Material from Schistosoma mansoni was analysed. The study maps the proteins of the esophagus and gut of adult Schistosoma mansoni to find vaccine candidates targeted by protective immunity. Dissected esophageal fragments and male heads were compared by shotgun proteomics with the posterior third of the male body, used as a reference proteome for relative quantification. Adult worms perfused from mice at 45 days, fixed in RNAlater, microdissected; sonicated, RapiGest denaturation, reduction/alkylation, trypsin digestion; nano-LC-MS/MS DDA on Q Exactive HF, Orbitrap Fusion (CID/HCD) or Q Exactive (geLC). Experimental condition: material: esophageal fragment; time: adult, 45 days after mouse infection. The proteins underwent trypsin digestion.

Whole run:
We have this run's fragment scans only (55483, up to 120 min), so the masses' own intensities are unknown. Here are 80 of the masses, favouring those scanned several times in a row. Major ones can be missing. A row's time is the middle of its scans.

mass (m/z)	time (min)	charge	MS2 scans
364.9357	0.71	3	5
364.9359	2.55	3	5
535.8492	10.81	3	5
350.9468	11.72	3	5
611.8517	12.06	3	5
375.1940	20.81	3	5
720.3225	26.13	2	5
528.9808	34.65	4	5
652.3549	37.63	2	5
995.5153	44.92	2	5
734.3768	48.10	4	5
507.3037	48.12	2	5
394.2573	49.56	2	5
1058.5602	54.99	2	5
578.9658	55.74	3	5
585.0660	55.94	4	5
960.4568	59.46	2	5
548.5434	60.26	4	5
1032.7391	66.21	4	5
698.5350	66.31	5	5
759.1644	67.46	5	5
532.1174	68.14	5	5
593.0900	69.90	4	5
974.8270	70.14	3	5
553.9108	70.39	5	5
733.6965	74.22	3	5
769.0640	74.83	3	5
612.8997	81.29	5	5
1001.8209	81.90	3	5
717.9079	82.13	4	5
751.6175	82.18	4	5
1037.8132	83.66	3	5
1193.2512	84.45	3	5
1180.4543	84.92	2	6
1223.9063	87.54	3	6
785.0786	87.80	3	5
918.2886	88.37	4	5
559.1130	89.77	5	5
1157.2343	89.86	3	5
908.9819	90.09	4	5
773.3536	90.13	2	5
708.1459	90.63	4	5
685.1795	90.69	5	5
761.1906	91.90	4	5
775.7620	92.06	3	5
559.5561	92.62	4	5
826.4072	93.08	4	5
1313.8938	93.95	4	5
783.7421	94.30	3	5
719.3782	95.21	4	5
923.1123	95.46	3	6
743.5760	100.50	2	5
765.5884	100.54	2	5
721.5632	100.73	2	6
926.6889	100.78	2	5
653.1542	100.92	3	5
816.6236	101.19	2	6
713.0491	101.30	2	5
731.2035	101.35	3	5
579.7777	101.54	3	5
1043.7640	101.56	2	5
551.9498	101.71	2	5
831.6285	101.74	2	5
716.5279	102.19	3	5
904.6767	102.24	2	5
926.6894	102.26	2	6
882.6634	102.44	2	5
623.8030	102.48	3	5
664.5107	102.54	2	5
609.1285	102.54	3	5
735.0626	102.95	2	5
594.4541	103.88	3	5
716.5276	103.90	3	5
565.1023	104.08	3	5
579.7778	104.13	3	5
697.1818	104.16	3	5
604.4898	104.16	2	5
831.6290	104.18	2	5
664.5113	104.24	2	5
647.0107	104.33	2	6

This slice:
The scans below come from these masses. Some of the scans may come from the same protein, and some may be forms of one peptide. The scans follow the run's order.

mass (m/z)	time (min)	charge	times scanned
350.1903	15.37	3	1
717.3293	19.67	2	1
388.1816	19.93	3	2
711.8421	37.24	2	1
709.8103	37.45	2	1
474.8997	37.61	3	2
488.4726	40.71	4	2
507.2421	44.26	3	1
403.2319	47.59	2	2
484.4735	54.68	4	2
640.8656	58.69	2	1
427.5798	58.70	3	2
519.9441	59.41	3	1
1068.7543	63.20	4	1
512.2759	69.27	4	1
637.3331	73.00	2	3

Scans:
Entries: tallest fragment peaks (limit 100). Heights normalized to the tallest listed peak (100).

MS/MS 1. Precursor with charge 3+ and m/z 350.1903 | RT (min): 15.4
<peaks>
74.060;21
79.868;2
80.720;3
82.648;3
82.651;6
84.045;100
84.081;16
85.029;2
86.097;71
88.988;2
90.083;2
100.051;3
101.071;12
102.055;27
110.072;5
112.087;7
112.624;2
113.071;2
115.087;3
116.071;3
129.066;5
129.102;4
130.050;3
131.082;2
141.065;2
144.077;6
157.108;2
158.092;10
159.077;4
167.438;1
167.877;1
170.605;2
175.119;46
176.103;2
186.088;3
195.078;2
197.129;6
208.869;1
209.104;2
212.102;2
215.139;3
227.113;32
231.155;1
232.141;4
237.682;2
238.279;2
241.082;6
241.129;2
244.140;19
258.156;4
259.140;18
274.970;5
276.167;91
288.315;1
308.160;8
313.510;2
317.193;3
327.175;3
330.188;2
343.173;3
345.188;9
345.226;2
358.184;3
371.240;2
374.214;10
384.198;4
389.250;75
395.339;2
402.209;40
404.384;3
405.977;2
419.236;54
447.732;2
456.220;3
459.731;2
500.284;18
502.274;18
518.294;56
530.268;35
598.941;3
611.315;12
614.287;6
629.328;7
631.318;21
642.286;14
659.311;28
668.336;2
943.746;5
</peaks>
Match: SRTGQEITR as its M+1 isotope
Chance of being right: 99%
Next best: -
From: Innexin (inx, G4V7R2)
Fragment matches: 175.12 [y1], 276.17 [y2], 389.25 [y3], 518.29 [y4], 244.14 [b2], 345.19 [b3], 402.21 [b4], 530.27 [b5], 659.31 [b6], 157.11 [y1-H2O], 158.09 [y1-NH3], 258.16 [y2-H2O], 259.14 [y2-NH3], 371.24 [y3-H2O], 500.28 [y4-H2O], 629.33 [y5-NH3], 227.11 [b2-NH3], 327.18 [b3-H2O], 384.20 [b4-H2O], 642.29 [b6-NH3], 317.19 [a3], 374.21 [a4], 502.27 [a5], 631.32 [a6], 131.08 [int TG-CO], 141.07 [int TG-H2O], 159.08 [int TG], 186.09 [int GQ], 197.13 [int IT-H2O], 215.14 [int IT], 74.06 [imm T], 84.05 [imm E-H2O], 86.10 [imm L/I], 101.07 [imm Q], 102.06 [imm E], 112.09 [imm R-NH3]

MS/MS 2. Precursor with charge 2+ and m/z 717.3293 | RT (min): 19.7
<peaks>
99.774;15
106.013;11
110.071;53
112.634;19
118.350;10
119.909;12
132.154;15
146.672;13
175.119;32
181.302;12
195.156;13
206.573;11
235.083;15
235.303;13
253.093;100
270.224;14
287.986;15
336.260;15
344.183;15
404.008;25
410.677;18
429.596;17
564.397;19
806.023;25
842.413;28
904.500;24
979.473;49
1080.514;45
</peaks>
Match: DHTTHFNYKDR
Chance of being right: 99%
Next best: -
From: Hypotheticial protein (G4VN09)
Fragment matches: 175.12 [y1], 842.41 [y6], 979.47 [y7], 1080.51 [y8], 253.09 [b2], 235.08 [b2-H2O], 110.07 [imm H]

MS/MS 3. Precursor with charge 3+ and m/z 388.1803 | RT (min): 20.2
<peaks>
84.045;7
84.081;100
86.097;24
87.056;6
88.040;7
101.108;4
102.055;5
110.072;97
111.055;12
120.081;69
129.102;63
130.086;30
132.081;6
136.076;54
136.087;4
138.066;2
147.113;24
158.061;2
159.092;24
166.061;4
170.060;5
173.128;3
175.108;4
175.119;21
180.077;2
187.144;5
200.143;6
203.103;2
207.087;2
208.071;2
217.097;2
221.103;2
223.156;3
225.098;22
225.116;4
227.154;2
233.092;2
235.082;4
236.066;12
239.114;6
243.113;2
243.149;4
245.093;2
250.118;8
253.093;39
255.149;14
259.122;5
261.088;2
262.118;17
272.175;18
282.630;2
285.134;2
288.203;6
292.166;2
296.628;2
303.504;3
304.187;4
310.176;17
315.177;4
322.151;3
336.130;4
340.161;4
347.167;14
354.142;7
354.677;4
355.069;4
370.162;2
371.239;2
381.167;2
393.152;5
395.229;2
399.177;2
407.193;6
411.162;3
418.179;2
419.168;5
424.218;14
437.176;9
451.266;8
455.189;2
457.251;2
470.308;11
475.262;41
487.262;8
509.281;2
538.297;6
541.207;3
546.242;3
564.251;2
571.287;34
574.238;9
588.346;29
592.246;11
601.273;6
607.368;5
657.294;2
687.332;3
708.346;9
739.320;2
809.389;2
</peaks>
Relative to scan 2, this peptide measures about 271.12 Da lighter. Recurring here: that scan's b2. Moved by the same mass: scan 2's y6 to 571.29 (y4 here), y7 to 708.35 (y5 here), y8 to 809.39 (y6 here).
Match: DHTTHFNYK
Chance of being right: 99%
Next best: -
From: Hypotheticial protein (G4VN09)
Fragment matches: 147.11 [y1], 310.18 [y2], 424.22 [y3], 571.29 [y4], 708.35 [y5], 354.68 [y5^2], 809.39 [y6], 253.09 [b2], 354.14 [b3], 455.19 [b4], 592.25 [b5], 296.63 [b5^2], 739.32 [b6], 370.16 [b6^2], 129.10 [y1-H2O], 130.09 [y1-NH3], 292.17 [y2-H2O], 407.19 [y3-NH3], 235.08 [b2-H2O], 336.13 [b3-H2O], 437.18 [b4-H2O], 574.24 [b5-H2O], 418.18 [b7-H2O^2], 88.04 [a1], 225.10 [a2], 564.25 [a5], 175.11 [int TT-CO], 203.10 [int TT], 221.10 [int HT-H2O], 239.11 [int HT], 262.12 [int FN], 285.13 [int HF], 322.15 [int HTT-H2O], 340.16 [int HTT], 399.18 [int HFN], 84.08 [imm K-NH3], 87.06 [imm N], 101.11 [imm K], 110.07 [imm H], 120.08 [imm F], 136.08 [imm Y]

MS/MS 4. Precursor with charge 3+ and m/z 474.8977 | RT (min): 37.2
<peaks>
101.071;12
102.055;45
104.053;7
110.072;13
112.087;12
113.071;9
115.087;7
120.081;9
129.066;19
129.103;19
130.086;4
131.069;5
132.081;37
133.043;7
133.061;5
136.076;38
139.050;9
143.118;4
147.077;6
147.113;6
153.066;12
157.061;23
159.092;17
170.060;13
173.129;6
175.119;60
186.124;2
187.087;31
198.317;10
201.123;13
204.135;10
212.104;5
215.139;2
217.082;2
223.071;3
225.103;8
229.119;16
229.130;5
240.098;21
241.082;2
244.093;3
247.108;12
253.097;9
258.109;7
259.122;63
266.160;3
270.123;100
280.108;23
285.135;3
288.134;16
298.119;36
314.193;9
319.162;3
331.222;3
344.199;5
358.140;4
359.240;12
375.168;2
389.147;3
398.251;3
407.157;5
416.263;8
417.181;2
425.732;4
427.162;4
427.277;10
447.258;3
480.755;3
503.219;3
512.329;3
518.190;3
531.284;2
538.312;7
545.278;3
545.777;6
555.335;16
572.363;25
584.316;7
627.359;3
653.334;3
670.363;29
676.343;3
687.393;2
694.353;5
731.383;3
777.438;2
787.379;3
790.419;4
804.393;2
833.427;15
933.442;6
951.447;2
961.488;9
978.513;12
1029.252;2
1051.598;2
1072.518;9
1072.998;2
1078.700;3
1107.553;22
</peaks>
Match: EWEQYDQLRR
Chance of being right: 99%
Next best: -
From: Innexin (inx, G4V7R2)
Fragment matches: 175.12 [y1], 331.22 [y2], 572.36 [y4], 687.39 [y5], 344.20 [y5^2], 425.73 [y6^2], 978.51 [y7], 1107.55 [y8], 314.19 [y2-NH3], 427.28 [y3-NH3], 555.34 [y4-NH3], 670.36 [y5-NH3], 833.43 [y6-NH3], 961.49 [y7-NH3], 480.76 [y7-H2O^2], 545.28 [y8-H2O^2], 298.12 [b2-H2O], 427.16 [b3-H2O], 102.06 [a1], 288.13 [a2], 417.18 [a3], 398.25 [int QLR], 407.16 [int QYD], 101.07 [imm Q], 112.09 [imm R-NH3], 136.08 [imm Y], 159.09 [imm W]

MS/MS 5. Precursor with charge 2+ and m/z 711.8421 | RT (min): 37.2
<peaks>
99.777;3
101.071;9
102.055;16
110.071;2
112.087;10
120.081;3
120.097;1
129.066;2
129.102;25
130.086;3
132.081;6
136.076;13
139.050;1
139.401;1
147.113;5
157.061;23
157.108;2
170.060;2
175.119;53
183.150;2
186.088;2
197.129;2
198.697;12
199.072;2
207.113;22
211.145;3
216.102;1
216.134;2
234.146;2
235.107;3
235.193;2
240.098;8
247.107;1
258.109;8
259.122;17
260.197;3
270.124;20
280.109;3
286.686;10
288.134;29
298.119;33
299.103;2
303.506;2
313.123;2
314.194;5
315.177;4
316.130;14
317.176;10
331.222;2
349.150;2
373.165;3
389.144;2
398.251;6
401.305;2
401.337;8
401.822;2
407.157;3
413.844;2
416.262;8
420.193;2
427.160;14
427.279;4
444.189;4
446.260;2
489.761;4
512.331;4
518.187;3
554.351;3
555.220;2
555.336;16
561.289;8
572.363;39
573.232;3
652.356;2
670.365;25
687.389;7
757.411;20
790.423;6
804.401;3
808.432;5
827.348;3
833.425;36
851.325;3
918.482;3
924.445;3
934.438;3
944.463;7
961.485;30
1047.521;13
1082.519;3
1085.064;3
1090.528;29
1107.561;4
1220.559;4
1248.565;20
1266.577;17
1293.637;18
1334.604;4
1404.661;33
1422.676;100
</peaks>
The same neutral mass as scan 4, at another charge and at about the same time. Shared peaks include that scan's y1, y2, y4, y5 and y8.
Match: EWEQYDQLRR
Chance of being right: 99%
Next best: -
From: Innexin (inx, G4V7R2)
Fragment matches: 175.12 [y1], 331.22 [y2], 572.36 [y4], 687.39 [y5], 489.76 [y7^2], 1107.56 [y8], 1293.64 [y9], 316.13 [b2], 573.23 [b4], 851.33 [b6], 1248.57 [b9], 157.11 [y1-H2O], 314.19 [y2-NH3], 427.28 [y3-NH3], 554.35 [y4-H2O], 555.34 [y4-NH3], 670.37 [y5-NH3], 833.43 [y6-NH3], 961.49 [y7-NH3], 1090.53 [y8-NH3], 298.12 [b2-H2O], 427.16 [b3-H2O], 555.22 [b4-H2O], 102.06 [a1], 288.13 [a2], 1422.68 [precursor], 240.10 [int EQ-H2O], 258.11 [int EQ], 398.25 [int QLR], 407.16 [int QYD], 444.19 [int WEQ], 101.07 [imm Q], 112.09 [imm R-NH3], 136.08 [imm Y]

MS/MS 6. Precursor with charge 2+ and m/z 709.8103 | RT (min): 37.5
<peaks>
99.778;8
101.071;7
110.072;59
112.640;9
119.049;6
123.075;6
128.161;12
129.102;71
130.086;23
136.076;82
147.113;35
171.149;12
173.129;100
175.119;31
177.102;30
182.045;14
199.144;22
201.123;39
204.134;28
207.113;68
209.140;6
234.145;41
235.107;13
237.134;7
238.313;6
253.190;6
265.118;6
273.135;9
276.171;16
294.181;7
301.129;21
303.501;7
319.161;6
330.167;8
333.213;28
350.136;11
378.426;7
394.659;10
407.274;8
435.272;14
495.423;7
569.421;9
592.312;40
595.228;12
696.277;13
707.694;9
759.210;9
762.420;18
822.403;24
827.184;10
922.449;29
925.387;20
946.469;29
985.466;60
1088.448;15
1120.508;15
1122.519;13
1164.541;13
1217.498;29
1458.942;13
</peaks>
Match: AYDM(+15.99)C(+57.02)GIC(+57.02)VVSK
Chance of being right: 99%
Next best: -
From: Innexin (inx, G4V7R2)
Fragment matches: 147.11 [y1], 234.15 [y2], 333.21 [y3], 592.31 [y5], 762.42 [y7], 922.45 [y8], 235.11 [b2], 350.14 [b3], 129.10 [y1-H2O], 130.09 [y1-NH3], 1120.51 [y10-CH4SO], 207.11 [a2], 136.08 [imm Y]
Apparently also in the isolation window: VVVHYTGTLMDGK (2+), giving 199.14 [b2], 204.13 [y2], 319.16 [y3], 435.27 [b4], 822.40 [y8], 985.47 [y9], 1122.52 [y10]

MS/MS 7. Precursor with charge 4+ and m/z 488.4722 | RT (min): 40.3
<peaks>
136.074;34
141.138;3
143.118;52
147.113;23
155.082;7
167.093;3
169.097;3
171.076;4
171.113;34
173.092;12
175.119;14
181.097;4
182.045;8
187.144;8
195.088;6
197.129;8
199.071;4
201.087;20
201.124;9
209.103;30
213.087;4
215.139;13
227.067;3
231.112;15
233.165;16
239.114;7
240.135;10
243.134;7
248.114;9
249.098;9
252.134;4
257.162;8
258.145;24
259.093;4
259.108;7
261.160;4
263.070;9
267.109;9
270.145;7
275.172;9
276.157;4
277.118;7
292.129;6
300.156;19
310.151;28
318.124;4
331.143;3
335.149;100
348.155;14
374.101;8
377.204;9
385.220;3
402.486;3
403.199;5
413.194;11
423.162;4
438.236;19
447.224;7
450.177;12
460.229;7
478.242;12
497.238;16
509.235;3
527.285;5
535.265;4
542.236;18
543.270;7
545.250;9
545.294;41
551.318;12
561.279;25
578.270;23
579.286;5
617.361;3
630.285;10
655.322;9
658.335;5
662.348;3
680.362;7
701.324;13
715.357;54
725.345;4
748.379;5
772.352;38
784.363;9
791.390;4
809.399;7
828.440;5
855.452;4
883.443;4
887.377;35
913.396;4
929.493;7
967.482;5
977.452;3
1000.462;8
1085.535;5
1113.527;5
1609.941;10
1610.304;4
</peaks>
Match: VAEFLEDM(+15.99)IDGHKDC(+57.02)R
Chance of being right: 99%
Next best: -
From: Innexin (inx, G4V7R2)
Fragment matches: 175.12 [y1], 335.15 [y2], 450.18 [y3], 578.27 [y4], 239.11 [y5^3], 772.35 [y6], 887.38 [y7], 1000.46 [y8], 171.11 [b2], 300.16 [b3], 447.22 [b4], 318.12 [y2-NH3], 143.12 [a2], 348.16 [int AEF]
Apparently also in the isolation window: FQHEIEELYQK (3+), giving 147.11 [y1], 275.17 [y2], 413.19 [b3], 438.24 [y3], 542.24 [b4], 551.32 [y4], 655.32 [b5], 680.36 [y5], 784.36 [b6], 809.40 [y6]

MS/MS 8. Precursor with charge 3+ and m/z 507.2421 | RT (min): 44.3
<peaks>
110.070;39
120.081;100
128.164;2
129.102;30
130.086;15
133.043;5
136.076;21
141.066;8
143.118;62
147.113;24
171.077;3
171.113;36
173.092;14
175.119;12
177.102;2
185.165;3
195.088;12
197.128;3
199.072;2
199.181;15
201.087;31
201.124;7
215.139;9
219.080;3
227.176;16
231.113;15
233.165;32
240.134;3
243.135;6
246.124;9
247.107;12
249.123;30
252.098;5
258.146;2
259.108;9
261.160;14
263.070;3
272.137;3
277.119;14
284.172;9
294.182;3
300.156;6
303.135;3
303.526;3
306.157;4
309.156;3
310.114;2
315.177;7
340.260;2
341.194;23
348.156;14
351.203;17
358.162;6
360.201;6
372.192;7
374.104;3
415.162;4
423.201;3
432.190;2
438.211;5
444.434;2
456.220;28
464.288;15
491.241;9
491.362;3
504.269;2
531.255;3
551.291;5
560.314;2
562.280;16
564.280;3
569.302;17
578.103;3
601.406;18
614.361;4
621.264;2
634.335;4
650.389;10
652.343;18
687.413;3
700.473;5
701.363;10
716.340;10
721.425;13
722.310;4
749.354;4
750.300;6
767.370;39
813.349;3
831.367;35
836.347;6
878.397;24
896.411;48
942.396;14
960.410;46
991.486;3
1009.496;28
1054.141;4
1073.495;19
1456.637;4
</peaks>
Relative to scan 7, the neutral mass is about 431.16 Da lighter. Recurring here: scan 7's b2 and b3. Shifted by that mass: that scan's y4 to 147.11 (y1 here), y6 to 341.19 (y3 here), y7 to 456.22 (y4 here), y8 to 569.30 (y5 here).
Match: VAEFLEDM(+15.99)IDGHK
Chance of being right: 99%
Next best: -
From: Innexin (inx, G4V7R2)
Fragment matches: 147.11 [y1], 284.17 [y2], 341.19 [y3], 456.22 [y4], 569.30 [y5], 716.34 [y6], 831.37 [y7], 960.41 [y8], 1073.50 [y9], 171.11 [b2], 300.16 [b3], 560.31 [b5], 129.10 [y1-H2O], 130.09 [y1-NH3], 438.21 [y4-H2O], 551.29 [y5-H2O], 652.34 [y6-CH4SO], 767.37 [y7-CH4SO], 813.35 [y7-H2O], 896.41 [y8-CH4SO], 942.40 [y8-H2O], 1009.50 [y9-CH4SO], 143.12 [a2], 310.11 [int DGH], 348.16 [int AEF], 358.16 [int LED], 423.20 [int IDGH], 110.07 [imm H], 120.08 [imm F]
Apparently also in the isolation window: ILIVGGGAGGC(+57.02)AMANR (3+), giving 175.12 [y1], 227.18 [b2], 340.26 [b3], 360.20 [y3], 491.24 [y4], 562.28 [y5], 722.31 [y6], 836.35 [y8]

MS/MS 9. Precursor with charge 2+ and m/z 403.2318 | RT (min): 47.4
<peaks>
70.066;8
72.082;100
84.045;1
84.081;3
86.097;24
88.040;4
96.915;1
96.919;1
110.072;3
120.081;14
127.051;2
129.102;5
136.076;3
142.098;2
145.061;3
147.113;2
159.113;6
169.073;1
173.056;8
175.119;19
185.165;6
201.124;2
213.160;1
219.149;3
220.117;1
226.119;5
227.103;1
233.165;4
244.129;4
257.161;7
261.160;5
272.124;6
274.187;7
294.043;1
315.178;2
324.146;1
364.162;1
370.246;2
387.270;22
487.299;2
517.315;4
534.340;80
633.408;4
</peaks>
Match: DGVFLVR
Chance of being right: 99%
Next best: -
From: Innexin (inx, G4V7R2)
Fragment matches: 175.12 [y1], 274.19 [y2], 387.27 [y3], 534.34 [y4], 633.41 [y5], 173.06 [b2], 272.12 [b3], 257.16 [y2-NH3], 370.25 [y3-NH3], 517.32 [y4-NH3], 88.04 [a1], 145.06 [a2], 244.13 [a3], 185.17 [int LV-CO], 213.16 [int LV], 233.17 [int FL-CO], 261.16 [int FL], 72.08 [imm V], 86.10 [imm L/I], 120.08 [imm F]

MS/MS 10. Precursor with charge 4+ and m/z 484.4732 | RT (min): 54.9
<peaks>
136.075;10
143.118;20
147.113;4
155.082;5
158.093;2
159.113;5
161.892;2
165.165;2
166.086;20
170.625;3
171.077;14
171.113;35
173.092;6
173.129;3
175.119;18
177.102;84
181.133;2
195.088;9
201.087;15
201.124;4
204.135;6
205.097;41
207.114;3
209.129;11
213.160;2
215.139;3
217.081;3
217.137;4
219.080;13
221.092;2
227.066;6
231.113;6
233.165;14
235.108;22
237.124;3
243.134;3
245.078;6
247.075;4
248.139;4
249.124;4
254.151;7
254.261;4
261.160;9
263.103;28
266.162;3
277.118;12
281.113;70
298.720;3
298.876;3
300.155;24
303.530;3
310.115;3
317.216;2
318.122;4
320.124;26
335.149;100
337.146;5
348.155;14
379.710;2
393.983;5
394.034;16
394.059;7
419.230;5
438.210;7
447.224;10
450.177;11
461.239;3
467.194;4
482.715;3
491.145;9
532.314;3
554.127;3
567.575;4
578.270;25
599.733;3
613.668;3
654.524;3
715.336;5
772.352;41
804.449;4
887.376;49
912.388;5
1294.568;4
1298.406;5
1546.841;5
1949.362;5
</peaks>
Relative to scan 7, this peptide measures about 16.00 Da lighter. The peaks in common include scan 7's b3, b4, y1, y2, y3, y4, y6 and y7.
Match: VAEFLEDMIDGHKDC(+57.02)R
Chance of being right: 99%
Next best: -
From: Innexin (inx, G4V7R2)
Fragment matches: 175.12 [y1], 335.15 [y2], 450.18 [y3], 578.27 [y4], 715.34 [y5], 772.35 [y6], 887.38 [y7], 171.11 [b2], 300.16 [b3], 447.22 [b4], 158.09 [y1-NH3], 318.12 [y2-NH3], 217.08 [y3-NH3^2], 143.12 [a2], 419.23 [a4], 310.12 [int DGH], 348.16 [int AEF], 438.21 [int DGHK], 461.24 [int AEFL]

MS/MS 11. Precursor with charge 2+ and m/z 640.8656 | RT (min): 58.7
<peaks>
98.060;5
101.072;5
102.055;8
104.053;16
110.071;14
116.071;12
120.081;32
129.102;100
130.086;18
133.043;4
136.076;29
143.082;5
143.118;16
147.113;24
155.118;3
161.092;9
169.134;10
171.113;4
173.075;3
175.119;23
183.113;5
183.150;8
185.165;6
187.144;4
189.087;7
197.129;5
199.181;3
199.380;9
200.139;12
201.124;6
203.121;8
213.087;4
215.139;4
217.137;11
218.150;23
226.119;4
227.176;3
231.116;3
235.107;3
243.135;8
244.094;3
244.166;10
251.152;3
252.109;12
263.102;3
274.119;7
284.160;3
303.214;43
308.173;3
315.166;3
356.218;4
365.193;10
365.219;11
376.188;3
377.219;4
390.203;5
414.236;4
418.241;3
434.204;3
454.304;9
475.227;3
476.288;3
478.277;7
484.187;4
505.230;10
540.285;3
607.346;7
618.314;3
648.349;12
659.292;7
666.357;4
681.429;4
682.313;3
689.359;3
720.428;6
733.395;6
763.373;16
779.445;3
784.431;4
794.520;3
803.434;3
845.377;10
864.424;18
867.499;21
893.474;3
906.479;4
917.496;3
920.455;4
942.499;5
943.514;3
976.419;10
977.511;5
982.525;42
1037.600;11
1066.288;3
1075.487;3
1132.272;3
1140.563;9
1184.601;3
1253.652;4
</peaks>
Match: VAKDFIELFAK
Chance of being right: 99%
Next best: -
From: Innexin (inx, G4V7R2)
Fragment matches: 147.11 [y1], 218.15 [y2], 365.22 [y3], 607.35 [y5], 720.43 [y6], 867.50 [y7], 982.53 [y8], 171.11 [b2], 414.24 [b4], 803.43 [b7], 129.10 [y1-H2O], 130.09 [y1-NH3], 200.14 [y2-H2O], 201.12 [y2-NH3], 143.12 [a2], 315.17 [int AKD], 356.22 [int IEL], 376.19 [int DFI], 390.20 [int FIE], 505.23 [int DFIE], 102.06 [imm E], 120.08 [imm F]
Apparently also in the isolation window: STIGGHLLYLTDMVDKR (3+), giving 175.12 [y1], 189.09 [b2], 303.21 [y2], 418.24 [y3], 648.35 [y5], 666.36 [b7], 763.37 [y6], 779.45 [b8], 864.42 [y7], 977.51 [y8], 1253.65 [y10]

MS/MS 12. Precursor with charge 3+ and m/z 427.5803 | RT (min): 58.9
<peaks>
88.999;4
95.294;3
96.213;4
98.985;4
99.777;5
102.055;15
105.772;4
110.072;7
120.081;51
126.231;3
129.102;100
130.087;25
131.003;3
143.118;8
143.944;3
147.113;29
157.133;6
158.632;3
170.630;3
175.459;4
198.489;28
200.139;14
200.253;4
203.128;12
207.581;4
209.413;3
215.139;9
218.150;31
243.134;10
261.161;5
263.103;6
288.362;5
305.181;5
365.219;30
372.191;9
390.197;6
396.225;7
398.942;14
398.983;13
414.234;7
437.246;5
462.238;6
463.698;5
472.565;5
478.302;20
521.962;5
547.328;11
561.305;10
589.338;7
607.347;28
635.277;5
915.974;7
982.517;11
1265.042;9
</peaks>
Same neutral mass as scan 11, at another charge and at about the same time. Recurring here: that scan's b4, y1, y2, y3, y5 and y8.
Match: VAKDFIELFAK
Chance of being right: 99%
Next best: -
From: Innexin (inx, G4V7R2)
Fragment matches: 147.11 [y1], 218.15 [y2], 365.22 [y3], 478.30 [y4], 607.35 [y5], 982.52 [y8], 414.23 [b4], 561.31 [b5], 129.10 [y1-H2O], 130.09 [y1-NH3], 200.14 [y2-H2O], 589.34 [y5-H2O], 396.23 [b4-H2O], 143.12 [a2], 215.14 [int IE-CO], 243.13 [int IE], 261.16 [int FI], 263.10 [int DF], 462.24 [int AKDF], 102.06 [imm E], 120.08 [imm F]

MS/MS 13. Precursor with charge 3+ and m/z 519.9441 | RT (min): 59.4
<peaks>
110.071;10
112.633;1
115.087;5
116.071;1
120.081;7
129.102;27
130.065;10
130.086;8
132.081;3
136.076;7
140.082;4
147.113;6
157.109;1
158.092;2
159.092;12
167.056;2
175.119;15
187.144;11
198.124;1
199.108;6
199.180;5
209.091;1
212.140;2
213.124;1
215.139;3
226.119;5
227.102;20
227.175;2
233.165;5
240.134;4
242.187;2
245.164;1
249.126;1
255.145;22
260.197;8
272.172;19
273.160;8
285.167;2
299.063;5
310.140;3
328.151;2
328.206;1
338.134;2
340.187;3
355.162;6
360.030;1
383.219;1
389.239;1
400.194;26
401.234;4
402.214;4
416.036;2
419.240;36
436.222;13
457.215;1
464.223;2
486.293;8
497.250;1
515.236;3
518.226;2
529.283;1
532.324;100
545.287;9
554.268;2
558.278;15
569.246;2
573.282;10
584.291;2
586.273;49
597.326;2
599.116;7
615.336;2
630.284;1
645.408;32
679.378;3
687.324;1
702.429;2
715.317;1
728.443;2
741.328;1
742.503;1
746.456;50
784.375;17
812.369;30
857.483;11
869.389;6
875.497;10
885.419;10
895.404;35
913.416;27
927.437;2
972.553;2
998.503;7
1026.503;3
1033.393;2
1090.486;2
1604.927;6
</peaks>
Match: AGRDWPETILFPR
Chance of being right: 99%
Next best: -
From: Innexin (inx, G4V7R2)
Fragment matches: 175.12 [y1], 272.17 [y2], 419.24 [y3], 532.32 [y4], 645.41 [y5], 746.46 [y6], 875.50 [y7], 972.55 [y8], 285.17 [b3], 400.19 [b4], 586.27 [b5], 812.37 [b7], 913.42 [b8], 457.22 [b8^2], 1026.50 [b9], 157.11 [y1-H2O], 158.09 [y1-NH3], 255.15 [y2-NH3], 402.21 [y3-NH3], 728.44 [y6-H2O], 857.48 [y7-H2O], 569.25 [b5-NH3], 895.40 [b8-H2O], 558.28 [a5], 784.38 [a7], 885.42 [a8], 998.50 [a9], 187.14 [int TI-CO], 199.11 [int PE-CO], 199.18 [int IL-CO], 209.09 [int PE-H2O], 215.14 [int TI], 227.10 [int PE], 227.18 [int IL], 310.14 [int PET-H2O], 328.15 [int PET], 515.24 [int GRDW], 120.08 [imm F], 159.09 [imm W]

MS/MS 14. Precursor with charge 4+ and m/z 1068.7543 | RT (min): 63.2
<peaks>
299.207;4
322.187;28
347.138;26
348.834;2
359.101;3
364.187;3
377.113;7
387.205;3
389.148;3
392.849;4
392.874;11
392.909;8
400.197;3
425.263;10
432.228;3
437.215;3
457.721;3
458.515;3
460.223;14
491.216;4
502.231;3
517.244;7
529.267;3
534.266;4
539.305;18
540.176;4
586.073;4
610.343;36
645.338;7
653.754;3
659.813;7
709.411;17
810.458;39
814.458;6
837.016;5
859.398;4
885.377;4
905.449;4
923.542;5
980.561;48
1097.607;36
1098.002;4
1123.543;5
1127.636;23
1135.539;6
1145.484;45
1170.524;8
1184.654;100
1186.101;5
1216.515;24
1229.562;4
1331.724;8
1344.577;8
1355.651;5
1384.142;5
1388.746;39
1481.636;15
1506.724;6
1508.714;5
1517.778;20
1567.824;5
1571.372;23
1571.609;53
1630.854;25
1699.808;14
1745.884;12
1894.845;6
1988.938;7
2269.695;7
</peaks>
Match: SMQLGKPYETNSAVTAM(+15.99)SNQENEDLEGFGFGLTVANHIR
Chance of being right: 99%
Next best: -
From: Innexin (inx, G4V7R2)
Fragment matches: 425.26 [y3], 539.31 [y4], 610.34 [y5], 709.41 [y6], 810.46 [y7], 923.54 [y8], 980.56 [y9], 1127.64 [y10], 1184.65 [y11], 1331.72 [y12], 1388.75 [y13], 1517.78 [y14], 1630.85 [y15], 1745.88 [y16], 1123.54 [y20^2], 347.14 [b3], 460.22 [b4], 517.24 [b5], 645.34 [b6], 905.45 [b8], 1135.54 [b10], 1506.72 [b14], 659.81 [b12-H2O^2], 432.23 [a4], 299.21 [int LGK], 491.22 [int PYET]

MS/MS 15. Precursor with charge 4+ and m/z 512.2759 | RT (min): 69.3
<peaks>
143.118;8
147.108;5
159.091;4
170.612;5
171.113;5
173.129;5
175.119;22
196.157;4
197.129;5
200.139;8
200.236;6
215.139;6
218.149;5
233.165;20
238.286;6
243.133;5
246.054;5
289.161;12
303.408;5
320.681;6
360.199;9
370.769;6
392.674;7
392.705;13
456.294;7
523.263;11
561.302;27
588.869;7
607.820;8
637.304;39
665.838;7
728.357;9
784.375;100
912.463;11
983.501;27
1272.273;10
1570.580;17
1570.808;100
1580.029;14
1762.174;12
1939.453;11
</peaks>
Compared with scan 12, this peptide measures about 765.36 Da heavier. Recurring here: that scan's b5. Moved by the same mass: scan 12's y1 to 912.46 (y7 here), y2 to 983.50 (y8 here).
Match: VAKDFIELFAKFNYANR
Chance of being right: 99%
Next best: -
From: Innexin (inx, G4V7R2)
Fragment matches: 175.12 [y1], 289.16 [y2], 360.20 [y3], 523.26 [y4], 637.30 [y5], 784.38 [y6], 912.46 [y7], 983.50 [y8], 171.11 [b2], 561.30 [b5], 143.12 [a2], 200.14 [int AK], 215.14 [int IE-CO], 243.13 [int IE]

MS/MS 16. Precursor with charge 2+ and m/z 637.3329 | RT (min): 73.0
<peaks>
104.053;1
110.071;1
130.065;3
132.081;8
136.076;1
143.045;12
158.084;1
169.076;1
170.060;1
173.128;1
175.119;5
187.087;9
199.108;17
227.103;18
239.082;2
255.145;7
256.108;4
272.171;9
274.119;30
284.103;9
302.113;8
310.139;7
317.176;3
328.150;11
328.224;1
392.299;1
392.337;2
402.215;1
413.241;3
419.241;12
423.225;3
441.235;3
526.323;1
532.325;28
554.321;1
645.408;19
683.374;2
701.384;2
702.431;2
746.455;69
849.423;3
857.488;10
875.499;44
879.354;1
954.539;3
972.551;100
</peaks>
Relative to scan 13, the neutral mass is about 284.16 Da lighter. Shared peaks include scan 13's y1, y2, y3, y4, y5, y6, y7 and y8. Moved by the same mass: that scan's b5 to 302.11 (b2 here).
Match: DWPETILFPR
Chance of being right: 99%
Next best: -
From: Innexin (inx, G4V7R2)
Fragment matches: 175.12 [y1], 272.17 [y2], 419.24 [y3], 532.33 [y4], 645.41 [y5], 746.46 [y6], 875.50 [y7], 972.55 [y8], 302.11 [b2], 255.15 [y2-NH3], 402.22 [y3-NH3], 857.49 [y7-H2O], 954.54 [y8-H2O], 284.10 [b2-H2O], 274.12 [a2], 199.11 [int PE-CO], 227.10 [int PE], 310.14 [int PET-H2O], 328.15 [int PET], 328.22 [int TIL], 441.24 [int PETI], 554.32 [int PETIL], 701.38 [int PETILF]

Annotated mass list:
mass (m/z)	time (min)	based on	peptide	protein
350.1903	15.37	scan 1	SRTGQEITR as its M+1 isotope	inx
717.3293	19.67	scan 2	DHTTHFNYKDR	Hypotheticial protein (G4VN09)
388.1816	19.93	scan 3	DHTTHFNYK	Hypotheticial protein (G4VN09)
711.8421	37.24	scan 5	EWEQYDQLRR	inx
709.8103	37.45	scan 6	AYDM(+15.99)C(+57.02)GIC(+57.02)VVSK	inx
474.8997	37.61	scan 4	EWEQYDQLRR	inx
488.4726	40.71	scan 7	VAEFLEDM(+15.99)IDGHKDC(+57.02)R	inx
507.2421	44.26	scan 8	VAEFLEDM(+15.99)IDGHK	inx
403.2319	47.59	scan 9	DGVFLVR	inx
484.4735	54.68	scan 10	VAEFLEDMIDGHKDC(+57.02)R	inx
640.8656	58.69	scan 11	VAKDFIELFAK	inx
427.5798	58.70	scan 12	VAKDFIELFAK	inx
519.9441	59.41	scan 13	AGRDWPETILFPR	inx
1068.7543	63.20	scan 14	SMQLGKPYETNSAVTAM(+15.99)SNQENEDLEGFGFGLTVANHIR	inx
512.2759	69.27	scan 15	VAKDFIELFAKFNYANR	inx
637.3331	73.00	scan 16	DWPETILFPR	inx

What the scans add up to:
- Scans 1, 4, 5, 6, 7, 8, 9, 10, 11, 12, 13, 14, 15 and 16: 11 peptides of Innexin (inx, G4V7R2). These scans cover residues 2-18, 94-103, 165-180, 191-202, 246-297, 377-385 and 399-405 of its 458 residues.
- Scans 2 and 3: 2 peptides of Hypotheticial protein (G4VN09). These scans cover residues 54-64 of its 82 residues.